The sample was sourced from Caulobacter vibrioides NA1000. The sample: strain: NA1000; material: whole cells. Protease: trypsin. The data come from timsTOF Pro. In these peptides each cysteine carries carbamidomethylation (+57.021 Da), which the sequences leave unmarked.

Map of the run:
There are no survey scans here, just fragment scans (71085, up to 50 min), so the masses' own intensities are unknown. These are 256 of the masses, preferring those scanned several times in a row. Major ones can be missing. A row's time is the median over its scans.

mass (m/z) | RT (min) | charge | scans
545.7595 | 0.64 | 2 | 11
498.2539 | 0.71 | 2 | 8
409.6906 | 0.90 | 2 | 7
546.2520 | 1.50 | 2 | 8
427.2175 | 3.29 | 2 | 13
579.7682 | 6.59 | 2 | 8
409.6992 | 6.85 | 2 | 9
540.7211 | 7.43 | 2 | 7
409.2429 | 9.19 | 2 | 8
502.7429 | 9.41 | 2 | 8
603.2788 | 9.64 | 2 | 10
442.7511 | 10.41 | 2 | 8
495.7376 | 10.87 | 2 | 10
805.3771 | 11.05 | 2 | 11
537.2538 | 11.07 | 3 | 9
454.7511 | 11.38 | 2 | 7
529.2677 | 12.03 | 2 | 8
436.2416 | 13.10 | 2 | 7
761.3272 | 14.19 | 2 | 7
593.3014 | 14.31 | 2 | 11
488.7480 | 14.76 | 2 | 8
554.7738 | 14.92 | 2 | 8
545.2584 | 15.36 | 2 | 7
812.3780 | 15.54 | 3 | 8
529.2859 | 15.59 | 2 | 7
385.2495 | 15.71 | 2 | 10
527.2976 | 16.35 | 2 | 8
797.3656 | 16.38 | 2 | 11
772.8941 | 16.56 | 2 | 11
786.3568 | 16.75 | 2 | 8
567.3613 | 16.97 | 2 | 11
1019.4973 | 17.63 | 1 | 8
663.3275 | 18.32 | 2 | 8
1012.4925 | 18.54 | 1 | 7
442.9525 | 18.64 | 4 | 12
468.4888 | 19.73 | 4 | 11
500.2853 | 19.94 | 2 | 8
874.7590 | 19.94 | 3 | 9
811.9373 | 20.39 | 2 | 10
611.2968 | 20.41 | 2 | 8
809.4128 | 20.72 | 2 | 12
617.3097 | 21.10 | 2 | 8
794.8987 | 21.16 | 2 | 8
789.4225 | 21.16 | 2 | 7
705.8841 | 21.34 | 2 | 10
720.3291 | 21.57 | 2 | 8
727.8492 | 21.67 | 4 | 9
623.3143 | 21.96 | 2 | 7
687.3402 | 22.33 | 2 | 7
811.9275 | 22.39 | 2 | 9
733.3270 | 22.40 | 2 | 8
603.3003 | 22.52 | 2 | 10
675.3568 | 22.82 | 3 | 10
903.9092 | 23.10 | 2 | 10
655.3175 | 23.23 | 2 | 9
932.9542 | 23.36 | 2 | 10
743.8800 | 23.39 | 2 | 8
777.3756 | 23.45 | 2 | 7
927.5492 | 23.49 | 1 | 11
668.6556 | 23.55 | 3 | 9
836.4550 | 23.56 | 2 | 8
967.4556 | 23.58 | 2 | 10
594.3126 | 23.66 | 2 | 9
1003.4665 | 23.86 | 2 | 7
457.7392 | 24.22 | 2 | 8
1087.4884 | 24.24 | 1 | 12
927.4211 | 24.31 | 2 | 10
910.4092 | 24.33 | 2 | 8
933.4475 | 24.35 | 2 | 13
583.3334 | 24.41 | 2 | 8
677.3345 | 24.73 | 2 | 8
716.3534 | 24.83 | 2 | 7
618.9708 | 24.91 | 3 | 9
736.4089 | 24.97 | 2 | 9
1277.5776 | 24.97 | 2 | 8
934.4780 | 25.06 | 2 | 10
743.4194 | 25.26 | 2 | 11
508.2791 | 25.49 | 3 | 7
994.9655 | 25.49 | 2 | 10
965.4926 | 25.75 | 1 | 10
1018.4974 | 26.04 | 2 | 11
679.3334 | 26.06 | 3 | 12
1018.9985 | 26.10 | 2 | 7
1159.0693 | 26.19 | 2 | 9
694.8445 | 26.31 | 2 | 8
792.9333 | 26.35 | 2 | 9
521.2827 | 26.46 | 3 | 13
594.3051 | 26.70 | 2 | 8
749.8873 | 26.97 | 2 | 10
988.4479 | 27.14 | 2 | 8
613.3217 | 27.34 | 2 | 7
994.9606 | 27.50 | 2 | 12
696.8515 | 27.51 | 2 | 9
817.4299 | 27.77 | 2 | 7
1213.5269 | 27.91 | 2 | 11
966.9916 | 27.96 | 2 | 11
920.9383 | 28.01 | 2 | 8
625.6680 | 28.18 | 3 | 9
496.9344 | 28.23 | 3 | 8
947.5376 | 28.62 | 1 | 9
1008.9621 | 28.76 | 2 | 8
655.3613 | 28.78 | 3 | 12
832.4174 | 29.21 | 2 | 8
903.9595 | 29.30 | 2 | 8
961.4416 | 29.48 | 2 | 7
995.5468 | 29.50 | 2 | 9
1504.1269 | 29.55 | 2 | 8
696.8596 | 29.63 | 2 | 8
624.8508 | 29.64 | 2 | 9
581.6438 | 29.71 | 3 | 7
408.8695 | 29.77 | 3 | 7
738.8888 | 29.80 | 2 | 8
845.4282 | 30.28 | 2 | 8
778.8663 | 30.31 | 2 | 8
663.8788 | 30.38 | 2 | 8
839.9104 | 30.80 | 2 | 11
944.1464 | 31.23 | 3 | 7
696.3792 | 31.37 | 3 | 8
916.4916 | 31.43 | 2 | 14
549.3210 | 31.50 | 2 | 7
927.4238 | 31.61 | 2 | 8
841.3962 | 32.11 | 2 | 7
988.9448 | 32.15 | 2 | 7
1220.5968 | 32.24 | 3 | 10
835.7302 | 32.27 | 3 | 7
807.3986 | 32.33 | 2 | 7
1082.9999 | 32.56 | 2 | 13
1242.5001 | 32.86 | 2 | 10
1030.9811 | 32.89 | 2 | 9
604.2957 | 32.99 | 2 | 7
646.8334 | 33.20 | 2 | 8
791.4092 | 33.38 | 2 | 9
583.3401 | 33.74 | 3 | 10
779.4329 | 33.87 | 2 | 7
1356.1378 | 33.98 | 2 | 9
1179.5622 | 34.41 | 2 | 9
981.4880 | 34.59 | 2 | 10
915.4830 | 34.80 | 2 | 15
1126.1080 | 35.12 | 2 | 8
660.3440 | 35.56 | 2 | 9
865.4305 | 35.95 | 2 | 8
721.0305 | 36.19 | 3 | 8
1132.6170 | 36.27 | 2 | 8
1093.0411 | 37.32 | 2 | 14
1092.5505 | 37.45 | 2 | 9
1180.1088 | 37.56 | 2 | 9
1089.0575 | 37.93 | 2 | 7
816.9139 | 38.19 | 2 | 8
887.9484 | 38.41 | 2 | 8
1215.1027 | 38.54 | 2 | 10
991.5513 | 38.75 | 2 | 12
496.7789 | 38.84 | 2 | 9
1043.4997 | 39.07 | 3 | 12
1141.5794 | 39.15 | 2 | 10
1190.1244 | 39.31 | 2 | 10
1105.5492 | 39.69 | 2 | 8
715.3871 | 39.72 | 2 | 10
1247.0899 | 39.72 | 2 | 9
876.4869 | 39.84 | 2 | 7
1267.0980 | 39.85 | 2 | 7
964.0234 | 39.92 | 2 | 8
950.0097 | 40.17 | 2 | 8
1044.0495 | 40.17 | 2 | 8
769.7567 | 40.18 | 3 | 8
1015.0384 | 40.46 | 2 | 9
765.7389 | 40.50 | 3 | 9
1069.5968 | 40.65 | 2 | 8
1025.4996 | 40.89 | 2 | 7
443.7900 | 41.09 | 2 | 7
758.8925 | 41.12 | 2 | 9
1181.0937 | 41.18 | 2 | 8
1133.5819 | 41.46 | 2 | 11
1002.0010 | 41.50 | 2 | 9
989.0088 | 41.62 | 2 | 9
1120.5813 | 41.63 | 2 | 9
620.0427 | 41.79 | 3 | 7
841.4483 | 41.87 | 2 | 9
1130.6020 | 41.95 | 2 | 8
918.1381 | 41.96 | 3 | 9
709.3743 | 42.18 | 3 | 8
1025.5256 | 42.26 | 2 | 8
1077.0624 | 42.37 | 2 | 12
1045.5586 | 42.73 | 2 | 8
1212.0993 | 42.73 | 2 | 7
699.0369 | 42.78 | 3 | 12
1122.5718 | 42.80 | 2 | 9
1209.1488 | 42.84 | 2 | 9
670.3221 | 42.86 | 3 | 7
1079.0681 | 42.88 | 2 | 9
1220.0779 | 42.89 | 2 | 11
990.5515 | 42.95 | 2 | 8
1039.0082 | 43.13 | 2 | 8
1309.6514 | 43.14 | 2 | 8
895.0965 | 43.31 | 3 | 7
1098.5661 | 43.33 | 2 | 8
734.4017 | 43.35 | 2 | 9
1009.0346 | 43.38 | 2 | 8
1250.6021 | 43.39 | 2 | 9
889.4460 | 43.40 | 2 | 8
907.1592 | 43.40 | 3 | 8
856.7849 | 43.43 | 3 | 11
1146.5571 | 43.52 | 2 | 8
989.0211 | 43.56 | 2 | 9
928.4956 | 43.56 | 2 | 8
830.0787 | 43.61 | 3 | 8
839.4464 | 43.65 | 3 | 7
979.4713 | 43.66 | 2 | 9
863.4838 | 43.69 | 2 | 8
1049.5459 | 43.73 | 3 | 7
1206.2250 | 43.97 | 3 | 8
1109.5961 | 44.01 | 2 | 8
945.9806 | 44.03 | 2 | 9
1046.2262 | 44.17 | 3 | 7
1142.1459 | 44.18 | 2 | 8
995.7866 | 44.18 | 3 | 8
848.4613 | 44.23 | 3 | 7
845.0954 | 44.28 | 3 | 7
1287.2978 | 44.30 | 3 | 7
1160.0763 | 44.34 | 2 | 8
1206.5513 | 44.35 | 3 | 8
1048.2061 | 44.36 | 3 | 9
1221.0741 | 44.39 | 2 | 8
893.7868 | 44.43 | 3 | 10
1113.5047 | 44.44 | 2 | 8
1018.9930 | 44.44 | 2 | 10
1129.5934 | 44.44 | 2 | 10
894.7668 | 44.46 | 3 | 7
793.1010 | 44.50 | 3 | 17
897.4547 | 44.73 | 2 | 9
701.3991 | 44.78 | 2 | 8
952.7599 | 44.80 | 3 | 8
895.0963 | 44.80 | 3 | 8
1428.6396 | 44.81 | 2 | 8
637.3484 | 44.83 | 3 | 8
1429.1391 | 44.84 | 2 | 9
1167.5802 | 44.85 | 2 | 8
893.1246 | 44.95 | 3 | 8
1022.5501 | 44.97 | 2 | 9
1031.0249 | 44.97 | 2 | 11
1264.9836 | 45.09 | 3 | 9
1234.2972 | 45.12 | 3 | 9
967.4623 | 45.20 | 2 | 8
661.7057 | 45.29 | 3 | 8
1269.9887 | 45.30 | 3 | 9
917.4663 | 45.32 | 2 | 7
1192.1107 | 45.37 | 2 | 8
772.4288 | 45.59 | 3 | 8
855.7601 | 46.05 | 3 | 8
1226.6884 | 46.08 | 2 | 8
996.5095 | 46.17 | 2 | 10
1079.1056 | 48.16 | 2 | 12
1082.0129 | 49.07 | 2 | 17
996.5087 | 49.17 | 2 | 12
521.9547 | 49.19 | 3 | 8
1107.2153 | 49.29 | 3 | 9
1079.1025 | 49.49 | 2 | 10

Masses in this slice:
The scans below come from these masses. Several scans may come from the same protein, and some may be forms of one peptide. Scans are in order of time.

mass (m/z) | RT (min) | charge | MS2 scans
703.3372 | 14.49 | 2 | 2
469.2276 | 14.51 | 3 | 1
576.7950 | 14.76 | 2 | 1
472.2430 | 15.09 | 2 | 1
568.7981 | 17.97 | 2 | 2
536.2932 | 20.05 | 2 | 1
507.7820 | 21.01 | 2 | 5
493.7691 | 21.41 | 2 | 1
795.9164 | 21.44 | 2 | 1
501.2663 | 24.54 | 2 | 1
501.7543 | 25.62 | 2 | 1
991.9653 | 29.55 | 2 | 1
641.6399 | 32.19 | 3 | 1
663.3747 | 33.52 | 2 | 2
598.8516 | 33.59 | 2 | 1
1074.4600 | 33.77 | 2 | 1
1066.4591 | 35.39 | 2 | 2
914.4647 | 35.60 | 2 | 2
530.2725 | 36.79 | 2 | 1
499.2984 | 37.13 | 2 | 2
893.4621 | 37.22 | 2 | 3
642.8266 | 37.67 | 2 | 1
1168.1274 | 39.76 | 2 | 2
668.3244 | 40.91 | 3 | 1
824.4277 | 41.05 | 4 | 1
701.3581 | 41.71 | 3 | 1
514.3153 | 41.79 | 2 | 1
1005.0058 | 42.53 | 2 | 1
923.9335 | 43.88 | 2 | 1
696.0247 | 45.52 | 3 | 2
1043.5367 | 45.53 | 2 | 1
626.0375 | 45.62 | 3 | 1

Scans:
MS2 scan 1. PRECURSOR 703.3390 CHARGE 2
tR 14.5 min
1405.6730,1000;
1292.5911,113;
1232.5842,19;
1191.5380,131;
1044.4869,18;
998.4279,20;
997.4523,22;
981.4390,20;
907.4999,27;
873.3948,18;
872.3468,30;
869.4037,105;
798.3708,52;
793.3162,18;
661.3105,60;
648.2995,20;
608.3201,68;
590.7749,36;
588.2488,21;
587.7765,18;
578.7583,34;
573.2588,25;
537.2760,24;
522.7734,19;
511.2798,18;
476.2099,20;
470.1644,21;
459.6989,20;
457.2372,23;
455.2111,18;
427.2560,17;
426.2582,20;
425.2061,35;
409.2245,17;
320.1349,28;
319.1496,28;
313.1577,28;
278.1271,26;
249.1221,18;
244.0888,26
Annotated peaks: 409.2245 -> b4; 537.2760 -> b5; 608.3201 -> b6; 661.3105 -> y5; 798.3708 -> y6; 869.4037 -> y7; 997.4523 -> y8; 1191.5380 -> y10; 1292.5911 -> y11; 1405.6730 -> precursor
Ranked matches: {"ITGHQAHWGQDR": 0.99}
Source protein: 2-hydroxychromene-2-carboxylate isomerase (CCNA_01229, A0A0H3C6V0)

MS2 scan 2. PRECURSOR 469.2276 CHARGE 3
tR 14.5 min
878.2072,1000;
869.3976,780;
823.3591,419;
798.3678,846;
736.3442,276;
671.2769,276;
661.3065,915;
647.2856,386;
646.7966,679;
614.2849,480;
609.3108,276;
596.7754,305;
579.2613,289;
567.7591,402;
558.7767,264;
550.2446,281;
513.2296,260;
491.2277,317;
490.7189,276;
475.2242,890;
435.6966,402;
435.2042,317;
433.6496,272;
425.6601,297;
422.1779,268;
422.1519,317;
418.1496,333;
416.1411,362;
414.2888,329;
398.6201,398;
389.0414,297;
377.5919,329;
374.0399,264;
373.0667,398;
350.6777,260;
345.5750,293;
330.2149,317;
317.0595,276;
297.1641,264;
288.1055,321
Same neutral mass as scan 1, at another charge and at about the same time. Recurring here: that scan's y5, y6 and y7.
Annotated peaks: 435.2042 -> y7 2+; 475.2242 -> y4; 490.7189 -> y8-NH3 2+; 558.7767 -> b10 2+; 567.7591 -> y9 2+; 646.7966 -> y11 2+; 661.3065 -> y5; 798.3678 -> y6; 869.3976 -> y7
Ranked matches: {"ITGHQAHWGQDR": 0.99}
Source protein: 2-hydroxychromene-2-carboxylate isomerase (CCNA_01229, A0A0H3C6V0)

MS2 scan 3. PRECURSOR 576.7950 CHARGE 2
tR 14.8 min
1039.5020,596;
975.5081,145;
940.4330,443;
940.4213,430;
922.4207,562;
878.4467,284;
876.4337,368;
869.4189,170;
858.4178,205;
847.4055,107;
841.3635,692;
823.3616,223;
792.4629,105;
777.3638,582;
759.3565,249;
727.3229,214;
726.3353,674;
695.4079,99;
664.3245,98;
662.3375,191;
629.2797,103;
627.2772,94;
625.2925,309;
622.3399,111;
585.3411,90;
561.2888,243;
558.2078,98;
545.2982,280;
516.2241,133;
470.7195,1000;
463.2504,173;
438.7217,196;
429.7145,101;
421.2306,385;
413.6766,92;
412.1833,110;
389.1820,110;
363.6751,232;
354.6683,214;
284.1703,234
Annotated peaks: 284.1703 -> y2; 354.6683 -> y6-H2O 2+; 363.6751 -> y6 2+; 412.1833 -> y7-H2O 2+; 421.2306 -> y3; 438.7217 -> y8-CH4SO 2+; 470.7195 -> y8 2+; 561.2888 -> y5-CH4SO; 625.2925 -> y5; 662.3375 -> y6-CH4SO; 726.3353 -> y6; 777.3638 -> y7-CH4SO; 841.3635 -> y7; 869.4189 -> b8; 876.4337 -> y8-CH4SO; 922.4207 -> y8-H2O; 940.4330 -> y8; 975.5081 -> y9-CH4SO; 1039.5020 -> y9
Ranked matches: {"LVVDTGM[+15.9949]HHK": 0.99}
Source protein: Conserved hypothetical cytosolic protein (CCNA_01139, A0A0H3C6K4)

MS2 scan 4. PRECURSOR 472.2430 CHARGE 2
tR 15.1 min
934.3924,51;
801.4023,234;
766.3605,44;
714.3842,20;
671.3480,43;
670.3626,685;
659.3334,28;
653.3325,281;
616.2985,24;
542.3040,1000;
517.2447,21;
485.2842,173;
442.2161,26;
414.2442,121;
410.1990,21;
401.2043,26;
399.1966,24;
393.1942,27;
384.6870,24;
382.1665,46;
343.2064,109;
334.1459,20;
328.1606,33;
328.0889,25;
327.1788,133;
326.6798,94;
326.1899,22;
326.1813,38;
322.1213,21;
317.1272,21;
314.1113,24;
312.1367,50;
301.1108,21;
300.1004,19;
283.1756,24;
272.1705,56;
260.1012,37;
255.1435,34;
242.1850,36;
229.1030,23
Annotated peaks: 255.1435 -> y2-NH3; 272.1705 -> y2; 317.1272 -> internal MQG; 326.1813 -> y3-NH3; 328.1606 -> internal QGAA; 343.2064 -> y3; 401.2043 -> y8 2+; 414.2442 -> y4; 485.2842 -> y5; 542.3040 -> y6; 653.3325 -> y7-NH3; 670.3626 -> y7; 801.4023 -> y8
Ranked matches: {"AAMQGAAAPR": 0.99}
Source protein: 2-hydroxychromene-2-carboxylate isomerase (CCNA_01229, A0A0H3C6V0)

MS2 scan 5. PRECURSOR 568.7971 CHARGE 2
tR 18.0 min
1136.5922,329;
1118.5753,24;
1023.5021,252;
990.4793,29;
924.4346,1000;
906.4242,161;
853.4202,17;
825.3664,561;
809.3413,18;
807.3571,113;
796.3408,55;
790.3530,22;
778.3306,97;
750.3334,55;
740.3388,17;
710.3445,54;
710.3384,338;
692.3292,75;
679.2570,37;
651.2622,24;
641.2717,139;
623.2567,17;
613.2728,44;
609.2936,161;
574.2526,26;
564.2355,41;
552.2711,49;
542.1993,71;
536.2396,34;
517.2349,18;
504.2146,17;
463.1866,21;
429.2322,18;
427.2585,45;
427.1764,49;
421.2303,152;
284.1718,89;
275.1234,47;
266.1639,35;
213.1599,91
Against scan 3, this peptide measures about 16.00 Da lighter. Recurring here: that scan's y2 and y3. Shifted by that mass: scan 3's b8 to 853.4202, y5 to 609.2936, y6 to 710.3384, y7 to 825.3664, y8 to 924.4346.
Annotated peaks: 213.1599 -> b2; 275.1234 -> internal HH; 284.1718 -> y2; 421.2303 -> y3; 427.1764 -> internal TGMH; 427.2585 -> b4; 463.1866 -> internal GMHH; 552.2711 -> y4; 609.2936 -> y5; 692.3292 -> y6-H2O; 710.3384 -> y6; 807.3571 -> y7-H2O; 825.3664 -> y7; 853.4202 -> b8; 906.4242 -> y8-H2O; 924.4346 -> y8; 990.4793 -> b9; 1023.5021 -> y9; 1136.5922 -> precursor
Ranked matches: {"LVVDTGMHHK": 0.99}
Source protein: Conserved hypothetical cytosolic protein (CCNA_01139, A0A0H3C6K4)

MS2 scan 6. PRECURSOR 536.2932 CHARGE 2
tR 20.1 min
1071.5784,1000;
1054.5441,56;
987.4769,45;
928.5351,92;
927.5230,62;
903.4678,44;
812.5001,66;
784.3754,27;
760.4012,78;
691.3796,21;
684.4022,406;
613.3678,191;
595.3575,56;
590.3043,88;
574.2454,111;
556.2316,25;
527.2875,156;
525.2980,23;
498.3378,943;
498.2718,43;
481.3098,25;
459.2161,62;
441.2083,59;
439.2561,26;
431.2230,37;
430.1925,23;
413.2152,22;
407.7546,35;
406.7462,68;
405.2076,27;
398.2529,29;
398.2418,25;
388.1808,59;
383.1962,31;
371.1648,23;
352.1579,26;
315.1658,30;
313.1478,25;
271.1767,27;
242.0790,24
Annotated peaks: 242.0790 -> b3-H2O; 271.1767 -> y2-NH3; 315.1658 -> internal DKA; 388.1808 -> b4; 398.2418 -> y7-NH3 2+; 406.7462 -> y7 2+; 430.1925 -> internal DKAD; 431.2230 -> a5; 439.2561 -> internal DPLI; 441.2083 -> b5-H2O; 459.2161 -> b5; 481.3098 -> y4-NH3; 498.3378 -> y4; 527.2875 -> precursor-H2O 2+; 556.2316 -> b6-H2O; 574.2454 -> b6; 595.3575 -> y5-H2O; 613.3678 -> y5; 684.4022 -> y6; 784.3754 -> b8; 812.5001 -> y7; 927.5230 -> y8; 1071.5784 -> precursor
Ranked matches: {"GSDKADPLIR": 0.99}
Source protein: Beta-barrel assembly machine (BAM) protein BamF (bamF, A0A0H3C6G4)

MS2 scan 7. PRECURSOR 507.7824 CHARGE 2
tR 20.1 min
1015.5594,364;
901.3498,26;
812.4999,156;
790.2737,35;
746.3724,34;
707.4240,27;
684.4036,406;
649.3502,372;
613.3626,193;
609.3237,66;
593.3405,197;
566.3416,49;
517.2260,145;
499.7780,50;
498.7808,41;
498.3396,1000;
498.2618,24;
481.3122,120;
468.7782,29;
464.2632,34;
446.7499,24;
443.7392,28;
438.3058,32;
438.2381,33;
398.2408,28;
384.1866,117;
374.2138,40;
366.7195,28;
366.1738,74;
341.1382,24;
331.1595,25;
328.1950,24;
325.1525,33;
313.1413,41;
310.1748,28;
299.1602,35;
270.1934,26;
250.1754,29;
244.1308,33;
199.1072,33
Compared with scan 6, this peptide measures about 57.02 Da lighter. The peaks in common include scan 6's y4, y5, y6 and y7. Moved by the same mass: that scan's b4 to 331.1595 (b3 here), b6 to 517.2260 (b5 here).
Annotated peaks: 244.1308 -> internal DK; 270.1934 -> y2-H2O; 331.1595 -> b3; 384.1866 -> b4-H2O; 398.2408 -> y7-NH3 2+; 464.2632 -> y8 2+; 481.3122 -> y4-NH3; 498.3396 -> y4; 498.7808 -> precursor-H2O 2+; 517.2260 -> b5; 613.3626 -> y5; 684.4036 -> y6; 812.4999 -> y7
Ranked matches: {"SDKADPLIR": 0.99}
Source protein: Beta-barrel assembly machine (BAM) protein BamF (bamF, A0A0H3C6G4)

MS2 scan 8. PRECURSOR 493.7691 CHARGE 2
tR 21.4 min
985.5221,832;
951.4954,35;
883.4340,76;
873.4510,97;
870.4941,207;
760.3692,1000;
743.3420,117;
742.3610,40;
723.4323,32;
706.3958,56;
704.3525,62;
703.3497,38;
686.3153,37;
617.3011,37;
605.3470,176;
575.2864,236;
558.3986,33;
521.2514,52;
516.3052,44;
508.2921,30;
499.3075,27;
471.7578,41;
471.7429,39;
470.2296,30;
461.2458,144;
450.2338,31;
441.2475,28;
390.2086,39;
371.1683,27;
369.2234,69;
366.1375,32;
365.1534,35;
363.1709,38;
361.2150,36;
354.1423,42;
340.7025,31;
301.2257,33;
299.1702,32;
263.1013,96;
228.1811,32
Annotated peaks: 299.1702 -> internal IGQ; 371.1683 -> internal GQNA; 390.2086 -> y4; 461.2458 -> y5; 508.2921 -> b5-H2O; 575.2864 -> y6; 686.3153 -> y7-NH3; 703.3497 -> y7; 742.3610 -> y8-H2O; 743.3420 -> y8-NH3; 760.3692 -> y8; 873.4510 -> y9
Ranked matches: {"LIGQNAASGR": 0.70, "LLGQNAASGR": 0.30}
Source protein: Beta-barrel assembly machine (BAM) protein BamF (bamF, A0A0H3C6G4)

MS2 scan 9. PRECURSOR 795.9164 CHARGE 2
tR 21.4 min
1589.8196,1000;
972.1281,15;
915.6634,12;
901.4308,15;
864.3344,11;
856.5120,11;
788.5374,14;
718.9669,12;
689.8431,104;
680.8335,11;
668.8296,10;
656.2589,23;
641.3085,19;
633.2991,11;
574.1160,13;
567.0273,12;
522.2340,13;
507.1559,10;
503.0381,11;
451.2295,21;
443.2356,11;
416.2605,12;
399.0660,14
Annotated peaks: 443.2356 -> y3-NH3; 451.2295 -> y8 2+; 641.3085 -> y12 2+; 680.8335 -> y13-H2O 2+; 689.8431 -> y13 2+; 901.4308 -> y8
Ranked matches: {"LVPPPADSAAPDRER": 0.60}
Source protein: 2-hydroxychromene-2-carboxylate isomerase (CCNA_01229, A0A0H3C6V0), if the peptide is right

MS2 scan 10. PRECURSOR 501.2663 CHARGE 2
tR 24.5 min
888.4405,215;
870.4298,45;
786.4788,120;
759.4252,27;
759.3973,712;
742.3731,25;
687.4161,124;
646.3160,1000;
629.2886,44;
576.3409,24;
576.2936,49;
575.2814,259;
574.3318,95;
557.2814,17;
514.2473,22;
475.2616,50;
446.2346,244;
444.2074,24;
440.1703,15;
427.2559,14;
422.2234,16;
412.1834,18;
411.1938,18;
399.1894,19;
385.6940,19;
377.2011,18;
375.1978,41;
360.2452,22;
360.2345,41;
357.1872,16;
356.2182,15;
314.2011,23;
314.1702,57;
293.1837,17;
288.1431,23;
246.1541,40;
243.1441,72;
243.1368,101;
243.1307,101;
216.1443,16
Annotated peaks: 243.1368 -> b2; 288.1431 -> y5 2+; 314.1702 -> internal EIA; 356.2182 -> b3; 427.2559 -> b4; 446.2346 -> y4; 575.2814 -> y5; 629.2886 -> y6-NH3; 646.3160 -> y6; 742.3731 -> y7-NH3; 759.3973 -> y7; 870.4298 -> y8-H2O; 888.4405 -> y8
Ranked matches: {"LEIAEVDGR": 0.99}
Source protein: Penicillin-binding protein (CA606_03705, A0A290MHN8)
Further peaks fit a co-eluting peptide: TLVLVDGKR, 2+, precursor 500.81. Ions: 360.2345 -> y3; 475.2616 -> y4; 574.3318 -> y5; 687.4161 -> y6; 786.4788 -> y7

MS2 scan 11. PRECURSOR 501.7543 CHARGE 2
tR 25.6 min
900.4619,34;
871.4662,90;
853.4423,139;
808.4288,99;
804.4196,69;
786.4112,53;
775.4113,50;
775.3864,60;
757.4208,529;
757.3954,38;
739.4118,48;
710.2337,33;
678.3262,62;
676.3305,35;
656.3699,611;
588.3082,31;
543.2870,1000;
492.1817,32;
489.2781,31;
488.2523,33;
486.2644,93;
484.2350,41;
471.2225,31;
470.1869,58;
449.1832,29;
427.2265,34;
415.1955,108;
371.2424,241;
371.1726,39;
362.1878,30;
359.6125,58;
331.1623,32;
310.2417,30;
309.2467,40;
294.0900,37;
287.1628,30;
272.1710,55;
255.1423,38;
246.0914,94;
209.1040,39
Annotated peaks: 246.0914 -> b2; 255.1423 -> y2-NH3; 272.1710 -> y2; 371.2424 -> y3; 427.2265 -> y8-H2O 2+; 486.2644 -> y4; 543.2870 -> y5; 656.3699 -> y6; 739.4118 -> y7-H2O; 757.4208 -> y7; 853.4423 -> y8-H2O; 871.4662 -> y8
Ranked matches: {"MNTLGDVPR": 0.99}
Source protein: 3-methylmercaptopropionyl-CoA ligase (CCNA_01017, A0A0H3C6Y6)

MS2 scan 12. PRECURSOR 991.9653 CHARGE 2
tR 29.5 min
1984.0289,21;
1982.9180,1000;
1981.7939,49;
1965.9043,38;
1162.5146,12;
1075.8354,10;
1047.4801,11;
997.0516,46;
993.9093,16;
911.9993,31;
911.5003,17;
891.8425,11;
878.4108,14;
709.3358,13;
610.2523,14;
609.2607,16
Annotated peaks: 609.2607 -> b6; 1047.4801 -> y9; 1162.5146 -> y10; 1982.9180 -> precursor
Ranked matches: {"DLGADHVIDYSHEDVAAR": 0.60}
Source protein: Quinone oxidoreductase (qor, A0A0H3CEK4), if the peptide is right

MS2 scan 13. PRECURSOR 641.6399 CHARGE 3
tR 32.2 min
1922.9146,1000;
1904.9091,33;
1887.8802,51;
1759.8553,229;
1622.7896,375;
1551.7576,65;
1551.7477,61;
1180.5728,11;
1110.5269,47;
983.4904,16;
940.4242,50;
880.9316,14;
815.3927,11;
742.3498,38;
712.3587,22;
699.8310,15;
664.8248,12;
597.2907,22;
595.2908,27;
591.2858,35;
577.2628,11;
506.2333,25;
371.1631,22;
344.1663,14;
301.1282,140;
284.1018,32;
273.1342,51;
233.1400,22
Annotated peaks: 273.1342 -> a2; 301.1282 -> b2; 344.1663 -> a3; 506.2333 -> b9 2+; 591.2858 -> b11 2+; 664.8248 -> b12 2+; 699.8310 -> b13-NH3 2+; 742.3498 -> y6; 940.4242 -> b8; 983.4904 -> y9; 1110.5269 -> b10; 1551.7576 -> y14; 1622.7896 -> y15; 1759.8553 -> y16; 1922.9146 -> precursor
Ranked matches: {"YHAEARPDAVAFSFEGR": 0.99}
Source protein: 3-methylmercaptopropionyl-CoA ligase (CCNA_01017, A0A0H3C6Y6)

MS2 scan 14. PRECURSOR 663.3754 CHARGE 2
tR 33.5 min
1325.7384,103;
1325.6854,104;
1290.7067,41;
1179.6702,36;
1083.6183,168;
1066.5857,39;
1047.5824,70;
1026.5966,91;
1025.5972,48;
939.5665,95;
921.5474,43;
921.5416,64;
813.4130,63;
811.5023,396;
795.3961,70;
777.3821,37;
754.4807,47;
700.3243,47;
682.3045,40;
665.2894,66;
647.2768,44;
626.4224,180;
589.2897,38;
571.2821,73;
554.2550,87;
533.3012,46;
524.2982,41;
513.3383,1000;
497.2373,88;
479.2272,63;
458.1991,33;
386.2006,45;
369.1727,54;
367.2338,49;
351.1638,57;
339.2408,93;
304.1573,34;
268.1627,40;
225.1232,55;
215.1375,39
Annotated peaks: 215.1375 -> a2; 225.1232 -> b2-H2O; 268.1627 -> internal IPG; 367.2338 -> internal PGLV; 369.1727 -> b4-H2O; 386.2006 -> internal LGSQ; 497.2373 -> b5-H2O; 513.3383 -> y5; 533.3012 -> y11-H2O 2+; 554.2550 -> b6-H2O; 626.4224 -> y6; 700.3243 -> b7; 754.4807 -> y7; 795.3961 -> b8-H2O; 811.5023 -> y8; 813.4130 -> b8; 939.5665 -> y9; 1026.5966 -> y10; 1066.5857 -> y11-NH3; 1083.6183 -> y11; 1179.6702 -> y12-NH3; 1325.7384 -> precursor
Ranked matches: {"ELGSQGQIPGLVK": 0.99}
Source protein: Small ribosomal subunit protein uS14 (rpsN, Q9A8U0)

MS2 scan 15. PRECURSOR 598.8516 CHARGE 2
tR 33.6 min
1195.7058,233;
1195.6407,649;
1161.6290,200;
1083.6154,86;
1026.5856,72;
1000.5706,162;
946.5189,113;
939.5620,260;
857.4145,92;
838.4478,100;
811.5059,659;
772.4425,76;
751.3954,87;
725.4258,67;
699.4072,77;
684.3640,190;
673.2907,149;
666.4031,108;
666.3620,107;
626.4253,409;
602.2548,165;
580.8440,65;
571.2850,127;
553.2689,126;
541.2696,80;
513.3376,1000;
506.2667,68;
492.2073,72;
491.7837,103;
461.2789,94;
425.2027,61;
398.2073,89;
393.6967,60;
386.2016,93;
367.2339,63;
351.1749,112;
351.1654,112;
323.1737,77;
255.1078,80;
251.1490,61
Relative to scan 14, this peptide measures about 129.05 Da lighter. Shared peaks include that scan's y5, y6, y8, y9, y10 and y11. Moved by the same mass: that scan's b7 to 571.2850 (b6 here), b8 to 684.3640 (b7 here).
Annotated peaks: 367.2339 -> internal PGLV; 386.2016 -> b4; 513.3376 -> y5; 553.2689 -> b6-H2O; 571.2850 -> b6; 626.4253 -> y6; 666.3620 -> b7-H2O; 684.3640 -> b7; 811.5059 -> y8; 838.4478 -> b9; 939.5620 -> y9; 1026.5856 -> y10; 1083.6154 -> y11
Ranked matches: {"LGSQGQIPGLVK": 0.99}
Source protein: Small ribosomal subunit protein uS14 (rpsN, Q9A8U0)

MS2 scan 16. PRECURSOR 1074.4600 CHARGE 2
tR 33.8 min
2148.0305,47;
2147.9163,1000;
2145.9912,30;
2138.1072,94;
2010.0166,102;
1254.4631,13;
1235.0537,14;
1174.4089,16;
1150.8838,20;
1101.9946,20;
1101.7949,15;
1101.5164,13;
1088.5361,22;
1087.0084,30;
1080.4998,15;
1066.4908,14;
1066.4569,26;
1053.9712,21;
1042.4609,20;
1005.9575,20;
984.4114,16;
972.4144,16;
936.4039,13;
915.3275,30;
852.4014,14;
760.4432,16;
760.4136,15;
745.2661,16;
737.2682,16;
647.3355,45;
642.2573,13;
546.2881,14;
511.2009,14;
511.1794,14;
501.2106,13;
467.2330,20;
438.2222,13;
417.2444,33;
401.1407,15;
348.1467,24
Annotated peaks: 417.2444 -> y3; 511.1794 -> b4; 546.2881 -> y4; 647.3355 -> y5; 760.4136 -> y6; 915.3275 -> b8; 984.4114 -> y18-NH3 2+; 1042.4609 -> precursor-CH4SO 2+; 2147.9163 -> precursor
Ranked matches: {"YM[+15.9949]AETMGDEESGAITEIER": 0.70, "YMAETM[+15.9949]GDEESGAITEIER": 0.20}
Source protein: Conserved hypothetical cytosolic protein (CCNA_01139, A0A0H3C6K4)

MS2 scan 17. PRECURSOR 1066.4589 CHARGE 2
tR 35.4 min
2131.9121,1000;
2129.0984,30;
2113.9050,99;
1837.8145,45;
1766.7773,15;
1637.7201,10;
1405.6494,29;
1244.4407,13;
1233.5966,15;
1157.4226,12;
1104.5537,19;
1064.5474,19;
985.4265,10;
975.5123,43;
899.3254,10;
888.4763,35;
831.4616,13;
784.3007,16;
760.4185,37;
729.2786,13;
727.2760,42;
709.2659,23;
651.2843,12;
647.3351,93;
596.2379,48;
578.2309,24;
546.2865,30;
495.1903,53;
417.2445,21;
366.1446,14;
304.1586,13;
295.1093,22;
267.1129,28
Annotated peaks: 267.1129 -> a2; 295.1093 -> b2; 304.1586 -> y2; 366.1446 -> b3; 417.2445 -> y3; 495.1903 -> b4; 546.2865 -> y4; 578.2309 -> b5-H2O; 596.2379 -> b5; 647.3351 -> y5; 709.2659 -> b6-H2O; 727.2760 -> b6; 760.4185 -> y6; 784.3007 -> b7; 831.4616 -> y7; 888.4763 -> y8; 899.3254 -> b8; 975.5123 -> y9; 1104.5537 -> y10; 1157.4226 -> b10; 1233.5966 -> y11; 1244.4407 -> b11; 1405.6494 -> y13; 1637.7201 -> y15; 1766.7773 -> y16; 1837.8145 -> y17; 2131.9121 -> precursor
Ranked matches: {"YMAETMGDEESGAITEIER": 0.99}
Source protein: Conserved hypothetical cytosolic protein (CCNA_01139, A0A0H3C6K4)

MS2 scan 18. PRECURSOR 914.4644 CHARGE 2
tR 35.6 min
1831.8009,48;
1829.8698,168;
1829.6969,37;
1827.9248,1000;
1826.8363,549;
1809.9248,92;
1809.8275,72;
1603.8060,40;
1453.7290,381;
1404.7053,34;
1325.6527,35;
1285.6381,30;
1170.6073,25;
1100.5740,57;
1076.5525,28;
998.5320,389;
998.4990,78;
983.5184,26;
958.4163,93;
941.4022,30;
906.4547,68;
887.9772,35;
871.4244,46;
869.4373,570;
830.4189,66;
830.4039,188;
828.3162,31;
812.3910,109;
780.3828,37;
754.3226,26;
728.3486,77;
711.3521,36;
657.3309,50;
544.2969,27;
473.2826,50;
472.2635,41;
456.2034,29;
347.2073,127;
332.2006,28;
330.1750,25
Annotated peaks: 473.2826 -> y4; 711.3521 -> b8-H2O; 812.3910 -> b9-H2O; 830.4039 -> b9; 998.5320 -> y9; 1170.6073 -> y11; 1285.6381 -> y12; 1453.7290 -> y14; 1827.9248 -> precursor
Ranked matches: {"GLGFPADATPPTTEAVQR": 0.90}
Source protein: 2-hydroxychromene-2-carboxylate isomerase (CCNA_01229, A0A0H3C6V0)

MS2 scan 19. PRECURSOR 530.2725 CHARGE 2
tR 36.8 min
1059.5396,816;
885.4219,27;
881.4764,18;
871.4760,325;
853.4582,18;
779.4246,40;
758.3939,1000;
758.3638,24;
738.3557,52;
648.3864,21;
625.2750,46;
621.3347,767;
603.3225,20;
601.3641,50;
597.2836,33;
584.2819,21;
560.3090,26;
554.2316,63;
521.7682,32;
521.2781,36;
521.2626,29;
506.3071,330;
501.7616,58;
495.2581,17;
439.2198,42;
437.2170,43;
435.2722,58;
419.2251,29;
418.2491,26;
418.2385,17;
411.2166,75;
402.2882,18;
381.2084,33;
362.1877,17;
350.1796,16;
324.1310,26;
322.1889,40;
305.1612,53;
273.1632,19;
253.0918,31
Annotated peaks: 253.0918 -> internal HD; 305.1612 -> y2-NH3; 322.1889 -> y2; 324.1310 -> internal HDA; 411.2166 -> a4; 418.2491 -> y3-NH3; 435.2722 -> y3; 439.2198 -> b4; 501.7616 -> y8 2+; 506.3071 -> y4; 521.2626 -> precursor-H2O 2+; 521.7682 -> precursor-NH3 2+; 554.2316 -> b5; 597.2836 -> a6; 603.3225 -> y5-H2O; 621.3347 -> y5; 625.2750 -> b6; 738.3557 -> b7; 758.3939 -> y6; 853.4582 -> y7-H2O; 871.4760 -> y7; 885.4219 -> b8; 1059.5396 -> precursor
Ranked matches: {"GMLHDALFR": 0.99}
Source protein: Conserved hypothetical cytosolic protein (CCNA_01139, A0A0H3C6K4)

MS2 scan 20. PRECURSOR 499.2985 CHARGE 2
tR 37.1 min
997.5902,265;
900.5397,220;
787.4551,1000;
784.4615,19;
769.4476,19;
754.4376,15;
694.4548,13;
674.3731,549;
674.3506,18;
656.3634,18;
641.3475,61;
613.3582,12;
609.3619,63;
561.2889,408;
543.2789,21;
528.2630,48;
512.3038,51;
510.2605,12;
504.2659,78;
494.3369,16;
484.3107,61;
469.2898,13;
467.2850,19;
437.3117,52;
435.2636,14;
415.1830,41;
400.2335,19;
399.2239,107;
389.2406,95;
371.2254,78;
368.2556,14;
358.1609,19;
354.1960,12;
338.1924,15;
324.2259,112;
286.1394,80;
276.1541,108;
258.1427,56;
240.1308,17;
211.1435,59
Annotated peaks: no ion series assigned
Ranked matches: not identified

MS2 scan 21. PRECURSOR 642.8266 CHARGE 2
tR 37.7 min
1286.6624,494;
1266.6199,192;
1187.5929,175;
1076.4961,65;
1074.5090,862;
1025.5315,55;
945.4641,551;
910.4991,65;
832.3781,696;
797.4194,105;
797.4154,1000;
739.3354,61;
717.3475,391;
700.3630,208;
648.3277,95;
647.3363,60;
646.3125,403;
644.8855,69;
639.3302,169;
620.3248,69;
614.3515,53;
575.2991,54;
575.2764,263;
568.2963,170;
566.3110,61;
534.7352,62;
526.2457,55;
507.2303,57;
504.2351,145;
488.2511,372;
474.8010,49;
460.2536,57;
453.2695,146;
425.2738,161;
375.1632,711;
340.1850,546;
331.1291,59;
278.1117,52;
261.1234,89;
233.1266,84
Annotated peaks: 340.1850 -> b3; 425.2738 -> a4; 453.2695 -> b4; 504.2351 -> y4; 568.2963 -> b5; 575.2764 -> y5; 639.3302 -> b6; 646.3125 -> y6; 717.3475 -> y7; 832.3781 -> y8; 945.4641 -> y9; 1074.5090 -> y10; 1187.5929 -> y11
Ranked matches: {"PLEIDAAAEEAR": 0.99}
Source protein: Beta-barrel assembly machine (BAM) protein BamF (bamF, A0A0H3C6G4)

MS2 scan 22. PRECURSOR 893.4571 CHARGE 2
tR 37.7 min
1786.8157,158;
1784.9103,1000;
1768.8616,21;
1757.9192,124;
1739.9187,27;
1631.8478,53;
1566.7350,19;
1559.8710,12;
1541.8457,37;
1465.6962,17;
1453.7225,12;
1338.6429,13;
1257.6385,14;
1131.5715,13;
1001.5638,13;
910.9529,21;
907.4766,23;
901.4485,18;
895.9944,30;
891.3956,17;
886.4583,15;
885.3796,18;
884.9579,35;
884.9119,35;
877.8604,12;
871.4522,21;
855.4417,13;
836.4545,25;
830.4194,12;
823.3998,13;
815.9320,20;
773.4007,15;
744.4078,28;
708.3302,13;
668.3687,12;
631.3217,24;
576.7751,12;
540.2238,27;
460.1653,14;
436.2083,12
Annotated peaks: 540.2238 -> b5-NH3; 631.3217 -> y5; 744.4078 -> y6; 884.9579 -> precursor-NH3 2+; 1001.5638 -> y8; 1465.6962 -> b13-NH3; 1541.8457 -> y13
Ranked matches: {"DEIQALDEKLPVMER": 0.90}
Source protein: Peptide chain release factor 1 (prfA, Q9A9V5)

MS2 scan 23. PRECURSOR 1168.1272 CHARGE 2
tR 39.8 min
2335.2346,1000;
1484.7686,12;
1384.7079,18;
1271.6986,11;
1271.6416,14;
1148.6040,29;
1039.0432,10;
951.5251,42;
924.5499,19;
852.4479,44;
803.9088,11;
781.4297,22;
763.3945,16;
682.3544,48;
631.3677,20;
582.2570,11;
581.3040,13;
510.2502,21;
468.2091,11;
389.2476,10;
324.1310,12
Annotated peaks: 581.3040 -> b6; 631.3677 -> y5; 682.3544 -> b7; 781.4297 -> b8; 852.4479 -> b9; 951.5251 -> b10; 1271.6416 -> y11; 1384.7079 -> y12; 2335.2346 -> precursor
Ranked matches: {"IHTSAATVAVLPEAEDVEIEIK": 0.90}
Source protein: Peptide chain release factor 1 (prfA, Q9A9V5)

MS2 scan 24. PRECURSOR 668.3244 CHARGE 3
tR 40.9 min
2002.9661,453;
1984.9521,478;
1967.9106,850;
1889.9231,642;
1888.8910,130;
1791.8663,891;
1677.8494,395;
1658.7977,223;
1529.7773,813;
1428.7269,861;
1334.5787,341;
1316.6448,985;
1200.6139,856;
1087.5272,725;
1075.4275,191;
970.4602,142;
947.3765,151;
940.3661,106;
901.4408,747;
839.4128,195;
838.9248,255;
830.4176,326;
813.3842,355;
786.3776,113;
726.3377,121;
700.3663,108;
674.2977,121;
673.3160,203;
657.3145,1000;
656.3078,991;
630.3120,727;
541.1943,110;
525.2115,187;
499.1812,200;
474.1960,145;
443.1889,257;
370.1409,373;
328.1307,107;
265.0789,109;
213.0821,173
Annotated peaks: 474.1960 -> b4; 630.3120 -> y16 3+; 813.3842 -> y7-NH3; 830.4176 -> y7; 838.9248 -> y14 2+; 901.4408 -> y8; 1087.5272 -> y9; 1200.6139 -> y10; 1428.7269 -> y12; 1529.7773 -> y13; 1791.8663 -> y15; 1888.8910 -> y16; 2002.9661 -> precursor
Ranked matches: {"NPDFTLDLWAPGDETRR": 0.99}
Source protein: Uncharacterized protein (CCNA_02091, A0A0H3C8X9)

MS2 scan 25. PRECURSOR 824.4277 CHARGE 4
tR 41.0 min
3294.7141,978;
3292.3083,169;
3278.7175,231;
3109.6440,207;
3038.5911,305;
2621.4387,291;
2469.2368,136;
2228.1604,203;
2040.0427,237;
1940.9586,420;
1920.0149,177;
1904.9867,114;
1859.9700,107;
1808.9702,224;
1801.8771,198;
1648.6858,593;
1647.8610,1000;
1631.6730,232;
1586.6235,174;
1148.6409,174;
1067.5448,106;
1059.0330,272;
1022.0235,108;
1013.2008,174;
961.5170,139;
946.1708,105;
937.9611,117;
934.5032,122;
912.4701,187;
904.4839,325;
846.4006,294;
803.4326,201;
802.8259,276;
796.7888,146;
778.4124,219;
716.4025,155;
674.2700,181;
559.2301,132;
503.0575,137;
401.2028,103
Annotated peaks: 559.2301 -> b6; 716.4025 -> y7; 803.4326 -> y8; 904.4839 -> y9; 1013.2008 -> y28 3+; 1067.5448 -> y10; 2228.1604 -> b21; 2621.4387 -> y24
Ranked matches: {"DAASDVDPHKPIQISDIAIQLYTSGTTGRPK": 0.60}
Source protein: 3-methylmercaptopropionyl-CoA ligase (CCNA_01017, A0A0H3C6Y6), if the peptide is right

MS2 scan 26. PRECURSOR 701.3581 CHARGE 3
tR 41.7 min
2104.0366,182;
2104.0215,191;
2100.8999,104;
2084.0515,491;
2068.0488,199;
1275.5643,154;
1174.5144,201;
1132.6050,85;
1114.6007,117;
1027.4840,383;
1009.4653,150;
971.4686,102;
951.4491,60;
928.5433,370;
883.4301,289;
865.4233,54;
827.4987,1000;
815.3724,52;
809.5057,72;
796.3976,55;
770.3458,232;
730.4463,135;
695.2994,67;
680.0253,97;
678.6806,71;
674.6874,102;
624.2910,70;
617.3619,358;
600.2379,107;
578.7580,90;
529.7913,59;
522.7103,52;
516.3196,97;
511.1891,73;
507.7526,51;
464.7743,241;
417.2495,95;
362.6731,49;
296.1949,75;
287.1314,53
Annotated peaks: 287.1314 -> y2-NH3; 417.2495 -> y3; 464.7743 -> y8 2+; 511.1891 -> b4-H2O; 516.3196 -> y4; 578.7580 -> b11-H2O 2+; 600.2379 -> b5; 617.3619 -> y5; 680.0253 -> precursor-CH4SO 3+; 730.4463 -> y6; 770.3458 -> b7; 827.4987 -> y7; 865.4233 -> b8-H2O; 883.4301 -> b8; 928.5433 -> y8; 1009.4653 -> b10-H2O; 1027.4840 -> b10; 1114.6007 -> y10-H2O; 1132.6050 -> y10; 1174.5144 -> b11; 1275.5643 -> b12
Ranked matches: {"EFHDAGLLSGM[+15.9949]TPLTVLER": 0.99}
Source protein: Conserved hypothetical cytosolic protein (CCNA_01139, A0A0H3C6K4)

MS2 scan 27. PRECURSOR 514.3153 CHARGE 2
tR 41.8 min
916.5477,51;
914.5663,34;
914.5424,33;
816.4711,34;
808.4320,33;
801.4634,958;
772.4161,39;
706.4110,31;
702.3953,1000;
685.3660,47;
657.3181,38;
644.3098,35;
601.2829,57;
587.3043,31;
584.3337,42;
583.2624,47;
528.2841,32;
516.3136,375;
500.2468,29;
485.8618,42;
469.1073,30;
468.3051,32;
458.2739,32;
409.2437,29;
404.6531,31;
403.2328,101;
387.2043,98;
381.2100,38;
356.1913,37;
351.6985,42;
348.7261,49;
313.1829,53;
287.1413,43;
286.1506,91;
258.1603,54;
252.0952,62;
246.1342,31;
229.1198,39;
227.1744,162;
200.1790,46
Annotated peaks: 227.1744 -> b2; 229.1198 -> internal VE; 286.1506 -> y2-H2O; 351.6985 -> y5 2+; 403.2328 -> y3; 516.3136 -> y4; 528.2841 -> internal WLVE; 685.3660 -> y5-NH3; 702.3953 -> y5; 801.4634 -> y6; 914.5424 -> y7
Ranked matches: {"LIVWLVER": 0.99}
Source protein: Toxin RelE1 (relE1, Q9AA09)

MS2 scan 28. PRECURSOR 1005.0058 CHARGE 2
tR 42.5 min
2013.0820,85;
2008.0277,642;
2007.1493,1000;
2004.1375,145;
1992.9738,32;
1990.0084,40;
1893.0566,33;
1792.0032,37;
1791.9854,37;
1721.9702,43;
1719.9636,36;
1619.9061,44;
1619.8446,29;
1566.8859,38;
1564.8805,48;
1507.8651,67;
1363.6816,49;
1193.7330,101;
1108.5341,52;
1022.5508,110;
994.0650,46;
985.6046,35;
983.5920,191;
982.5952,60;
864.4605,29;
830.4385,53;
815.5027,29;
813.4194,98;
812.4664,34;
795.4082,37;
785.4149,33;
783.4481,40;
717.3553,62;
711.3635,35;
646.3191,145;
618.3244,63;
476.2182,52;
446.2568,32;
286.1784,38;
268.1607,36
Annotated peaks: 476.2182 -> b5; 618.3244 -> a7; 646.3191 -> b7; 717.3553 -> b8; 830.4385 -> b9; 864.4605 -> y8; 1108.5341 -> y10; 1363.6816 -> y13
Ranked matches: {"AAFADGIALAEDEGLYGVAR": 0.70, "AAFADGIALAEDDGLYAVAR": 0.15}
Source protein: 2-hydroxychromene-2-carboxylate isomerase (CCNA_01229, A0A0H3C6V0), if the peptide is right

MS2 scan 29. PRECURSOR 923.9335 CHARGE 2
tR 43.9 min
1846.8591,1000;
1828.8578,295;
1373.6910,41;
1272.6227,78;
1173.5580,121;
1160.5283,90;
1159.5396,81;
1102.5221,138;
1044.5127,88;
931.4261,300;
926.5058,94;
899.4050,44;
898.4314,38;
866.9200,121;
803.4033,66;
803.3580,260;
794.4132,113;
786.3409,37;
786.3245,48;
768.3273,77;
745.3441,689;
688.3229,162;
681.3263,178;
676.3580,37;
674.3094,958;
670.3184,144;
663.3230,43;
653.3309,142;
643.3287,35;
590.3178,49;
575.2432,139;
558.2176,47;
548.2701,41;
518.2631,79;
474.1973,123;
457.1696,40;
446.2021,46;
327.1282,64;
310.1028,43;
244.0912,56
Relative to scan 24, the neutral mass is about 156.10 Da lighter. Recurring here: that scan's b4. Shifted by that mass: that scan's y7 to 674.3094 (y6 here), y8 to 745.3441 (y7 here), y9 to 931.4261 (y8 here), y10 to 1044.5127 (y9 here), y12 to 1272.6227 (y11 here).
Annotated peaks: 310.1028 -> b3-NH3; 327.1282 -> b3; 446.2021 -> a4; 457.1696 -> b4-NH3; 474.1973 -> b4; 558.2176 -> b5-NH3; 575.2432 -> b5; 670.3184 -> b6-H2O; 674.3094 -> y6; 688.3229 -> b6; 745.3441 -> y7; 786.3245 -> b7-NH3; 803.3580 -> b7; 866.9200 -> y15 2+; 898.4314 -> b8-H2O; 899.4050 -> b8-NH3; 931.4261 -> y8; 1044.5127 -> y9; 1102.5221 -> b9; 1159.5396 -> y10; 1173.5580 -> b10; 1272.6227 -> y11; 1846.8591 -> precursor
Ranked matches: {"NPDFTLDLWAPGDETR": 0.99}
Source protein: Uncharacterized protein (CCNA_02091, A0A0H3C8X9)

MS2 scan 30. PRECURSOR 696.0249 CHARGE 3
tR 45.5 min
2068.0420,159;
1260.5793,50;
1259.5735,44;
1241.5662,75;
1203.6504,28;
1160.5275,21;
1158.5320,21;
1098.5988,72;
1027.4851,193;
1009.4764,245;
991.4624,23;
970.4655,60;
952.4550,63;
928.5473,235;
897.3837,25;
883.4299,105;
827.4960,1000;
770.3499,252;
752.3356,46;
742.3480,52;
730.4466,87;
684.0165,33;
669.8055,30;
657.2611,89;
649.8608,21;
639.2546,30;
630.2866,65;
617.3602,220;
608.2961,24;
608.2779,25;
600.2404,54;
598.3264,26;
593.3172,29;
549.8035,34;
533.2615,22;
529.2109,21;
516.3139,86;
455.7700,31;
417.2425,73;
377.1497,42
Relative to scan 26, this peptide measures about 16.00 Da lighter. The peaks in common include scan 26's b8, b10, y3, y4, y5, y6, y7 and y8. Moved by the same mass: scan 26's b11 to 1158.5320, b12 to 1259.5735.
Annotated peaks: 377.1497 -> internal SGMT; 417.2425 -> y3; 455.7700 -> y8-H2O 2+; 516.3139 -> y4; 529.2109 -> b4; 549.8035 -> y10-H2O 2+; 593.3172 -> y11-H2O 2+; 600.2404 -> b5; 617.3602 -> y5; 630.2866 -> b12 2+; 639.2546 -> b6-H2O; 649.8608 -> y12-H2O 2+; 657.2611 -> b6; 669.8055 -> b13-H2O 2+; 730.4466 -> y6; 742.3480 -> a7; 752.3356 -> b7-H2O; 770.3499 -> b7; 827.4960 -> y7; 883.4299 -> b8; 928.5473 -> y8; 952.4550 -> b9-H2O; 970.4655 -> b9; 1009.4764 -> b10-H2O; 1027.4851 -> b10; 1098.5988 -> y10-H2O; 1158.5320 -> b11; 1203.6504 -> y11; 1241.5662 -> b12-H2O; 1259.5735 -> b12; 1260.5793 -> b12 iso1
Ranked matches: {"EFHDAGLLSGMTPLTVLER": 0.99}
Source protein: Conserved hypothetical cytosolic protein (CCNA_01139, A0A0H3C6K4)

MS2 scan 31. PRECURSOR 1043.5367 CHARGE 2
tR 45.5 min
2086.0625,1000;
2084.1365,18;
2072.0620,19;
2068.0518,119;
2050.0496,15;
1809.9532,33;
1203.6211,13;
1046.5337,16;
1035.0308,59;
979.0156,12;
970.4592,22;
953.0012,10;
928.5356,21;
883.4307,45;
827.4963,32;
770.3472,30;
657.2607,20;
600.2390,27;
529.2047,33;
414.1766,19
The same neutral mass as scan 30, at another charge and at about the same time. Recurring here: that scan's b4, b5, b6, b7, b8, b9, y7 and y8.
Annotated peaks: 414.1766 -> b3; 529.2047 -> b4; 600.2390 -> b5; 657.2607 -> b6; 770.3472 -> b7; 827.4963 -> y7; 883.4307 -> b8; 928.5356 -> y8; 970.4592 -> b9; 979.0156 -> y18 2+; 1035.0308 -> precursor-NH3 2+; 1203.6211 -> y11; 1809.9532 -> y17; 2086.0625 -> precursor
Ranked matches: {"EFHDAGLLSGMTPLTVLER": 0.99}
Source protein: Conserved hypothetical cytosolic protein (CCNA_01139, A0A0H3C6K4)

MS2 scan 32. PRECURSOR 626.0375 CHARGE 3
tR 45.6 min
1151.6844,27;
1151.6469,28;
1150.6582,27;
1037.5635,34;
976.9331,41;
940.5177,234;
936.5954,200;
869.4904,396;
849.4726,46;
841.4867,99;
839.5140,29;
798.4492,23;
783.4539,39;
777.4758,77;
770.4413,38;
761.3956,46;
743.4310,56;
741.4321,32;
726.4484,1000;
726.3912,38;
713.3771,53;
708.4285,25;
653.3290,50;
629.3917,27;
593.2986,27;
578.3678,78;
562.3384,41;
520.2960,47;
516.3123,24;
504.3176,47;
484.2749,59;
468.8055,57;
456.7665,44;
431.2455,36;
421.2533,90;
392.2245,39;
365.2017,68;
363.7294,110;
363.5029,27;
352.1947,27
Annotated peaks: 352.1947 -> b3; 363.7294 -> y6 2+; 468.8055 -> y8 2+; 504.3176 -> y9 2+; 516.3123 -> y4; 578.3678 -> b5; 629.3917 -> y5; 708.4285 -> y6-H2O; 726.4484 -> y6; 741.4321 -> b6; 798.4492 -> b7; 841.4867 -> a8; 869.4904 -> b8; 936.5954 -> y8; 940.5177 -> b9; 1037.5635 -> b10; 1150.6582 -> b11
Ranked matches: {"LTHILYGAAPIPLDLLR": 0.99}
Source protein: 3-methylmercaptopropionyl-CoA ligase (CCNA_01017, A0A0H3C6Y6)

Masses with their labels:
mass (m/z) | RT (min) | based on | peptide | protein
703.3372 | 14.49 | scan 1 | ITGHQAHWGQDR | 2-hydroxychromene-2-carboxylate isomerase (A0A0H3C6V0)
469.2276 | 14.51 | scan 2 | ITGHQAHWGQDR | 2-hydroxychromene-2-carboxylate isomerase (A0A0H3C6V0)
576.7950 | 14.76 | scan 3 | LVVDTGM[+15.9949]HHK | Conserved hypothetical cytosolic protein (A0A0H3C6K4)
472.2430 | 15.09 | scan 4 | AAMQGAAAPR | 2-hydroxychromene-2-carboxylate isomerase (A0A0H3C6V0)
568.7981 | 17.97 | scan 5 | LVVDTGMHHK | Conserved hypothetical cytosolic protein (A0A0H3C6K4)
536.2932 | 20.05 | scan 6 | GSDKADPLIR | bamF
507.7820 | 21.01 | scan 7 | SDKADPLIR | bamF
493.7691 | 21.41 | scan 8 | LIGQNAASGR (I or L uncertain) | bamF
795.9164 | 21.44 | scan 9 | LVPPPADSAAPDRER (uncertain) | 2-hydroxychromene-2-carboxylate isomerase (A0A0H3C6V0), if the peptide is right
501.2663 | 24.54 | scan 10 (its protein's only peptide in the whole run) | LEIAEVDGR | Penicillin-binding protein (A0A290MHN8) (rests on one peptide)
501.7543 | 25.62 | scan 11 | MNTLGDVPR | 3-methylmercaptopropionyl-CoA ligase (A0A0H3C6Y6)
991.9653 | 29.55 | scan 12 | DLGADHVIDYSHEDVAAR (uncertain) | qor, if the peptide is right
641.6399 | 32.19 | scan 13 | YHAEARPDAVAFSFEGR | 3-methylmercaptopropionyl-CoA ligase (A0A0H3C6Y6)
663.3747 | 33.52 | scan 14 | ELGSQGQIPGLVK | rpsN
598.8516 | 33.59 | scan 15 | LGSQGQIPGLVK | rpsN
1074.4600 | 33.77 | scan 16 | YM[+15.9949]AETMGDEESGAITEIER (site uncertain) | Conserved hypothetical cytosolic protein (A0A0H3C6K4)
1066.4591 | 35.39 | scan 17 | YMAETMGDEESGAITEIER | Conserved hypothetical cytosolic protein (A0A0H3C6K4)
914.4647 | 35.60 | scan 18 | GLGFPADATPPTTEAVQR | 2-hydroxychromene-2-carboxylate isomerase (A0A0H3C6V0)
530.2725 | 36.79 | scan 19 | GMLHDALFR | Conserved hypothetical cytosolic protein (A0A0H3C6K4)
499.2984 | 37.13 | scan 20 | unknown | -
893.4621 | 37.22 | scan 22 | DEIQALDEKLPVMER | prfA
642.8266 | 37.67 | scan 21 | PLEIDAAAEEAR | bamF
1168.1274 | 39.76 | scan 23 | IHTSAATVAVLPEAEDVEIEIK | prfA
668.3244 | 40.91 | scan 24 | NPDFTLDLWAPGDETRR | Uncharacterized protein (A0A0H3C8X9)
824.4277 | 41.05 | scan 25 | DAASDVDPHKPIQISDIAIQLYTSGTTGRPK (uncertain) | 3-methylmercaptopropionyl-CoA ligase (A0A0H3C6Y6), if the peptide is right
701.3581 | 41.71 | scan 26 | EFHDAGLLSGM[+15.9949]TPLTVLER | Conserved hypothetical cytosolic protein (A0A0H3C6K4)
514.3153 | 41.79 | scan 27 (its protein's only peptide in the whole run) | LIVWLVER | relE1 (rests on one peptide)
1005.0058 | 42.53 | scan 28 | AAFADGIALAEDEGLYGVAR (uncertain) | 2-hydroxychromene-2-carboxylate isomerase (A0A0H3C6V0), if the peptide is right
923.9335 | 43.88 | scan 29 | NPDFTLDLWAPGDETR | Uncharacterized protein (A0A0H3C8X9)
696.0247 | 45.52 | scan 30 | EFHDAGLLSGMTPLTVLER | Conserved hypothetical cytosolic protein (A0A0H3C6K4)
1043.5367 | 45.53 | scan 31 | EFHDAGLLSGMTPLTVLER | Conserved hypothetical cytosolic protein (A0A0H3C6K4)
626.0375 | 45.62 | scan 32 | LTHILYGAAPIPLDLLR | 3-methylmercaptopropionyl-CoA ligase (A0A0H3C6Y6)

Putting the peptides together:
- Scans 1, 2, 4 and 18: 3 peptides of 2-hydroxychromene-2-carboxylate isomerase (CCNA_01229, A0A0H3C6V0). These scans cover residues 112-129, 417-428 and 438-447 of its 450 residues. Scans 9 and 28 may belong here too.
- Scans 3, 5, 16, 17, 19, 26, 30 and 31: 4 peptides of Conserved hypothetical cytosolic protein (CCNA_01139, A0A0H3C6K4). These scans cover residues 490-498, 502-511, 521-539 and 576-594 of its 607 residues.
- Scans 6, 7, 8 and 21: 4 peptides of Beta-barrel assembly machine (BAM) protein BamF (bamF, A0A0H3C6G4). These scans cover residues 79-88, 100-109 and 153-164 of its 189 residues.
- Scans 11, 13 and 32: 3 peptides of 3-methylmercaptopropionyl-CoA ligase (CCNA_01017, A0A0H3C6Y6). These scans cover residues 10-35 and 288-304 of its 530 residues. Scan 25 may belong here too.
- Scans 14 and 15: 2 peptides of Small ribosomal subunit protein uS14 (rpsN, Q9A8U0). These scans cover residues 86-98 of its 101 residues.
- Scans 22 and 23: 2 peptides of Peptide chain release factor 1 (prfA, Q9A9V5). These scans cover residues 76-90 and 192-213 of its 356 residues.
- Scans 24 and 29: 2 peptides of Uncharacterized protein (CCNA_02091, A0A0H3C8X9). These scans cover residues 132-148 of its 306 residues.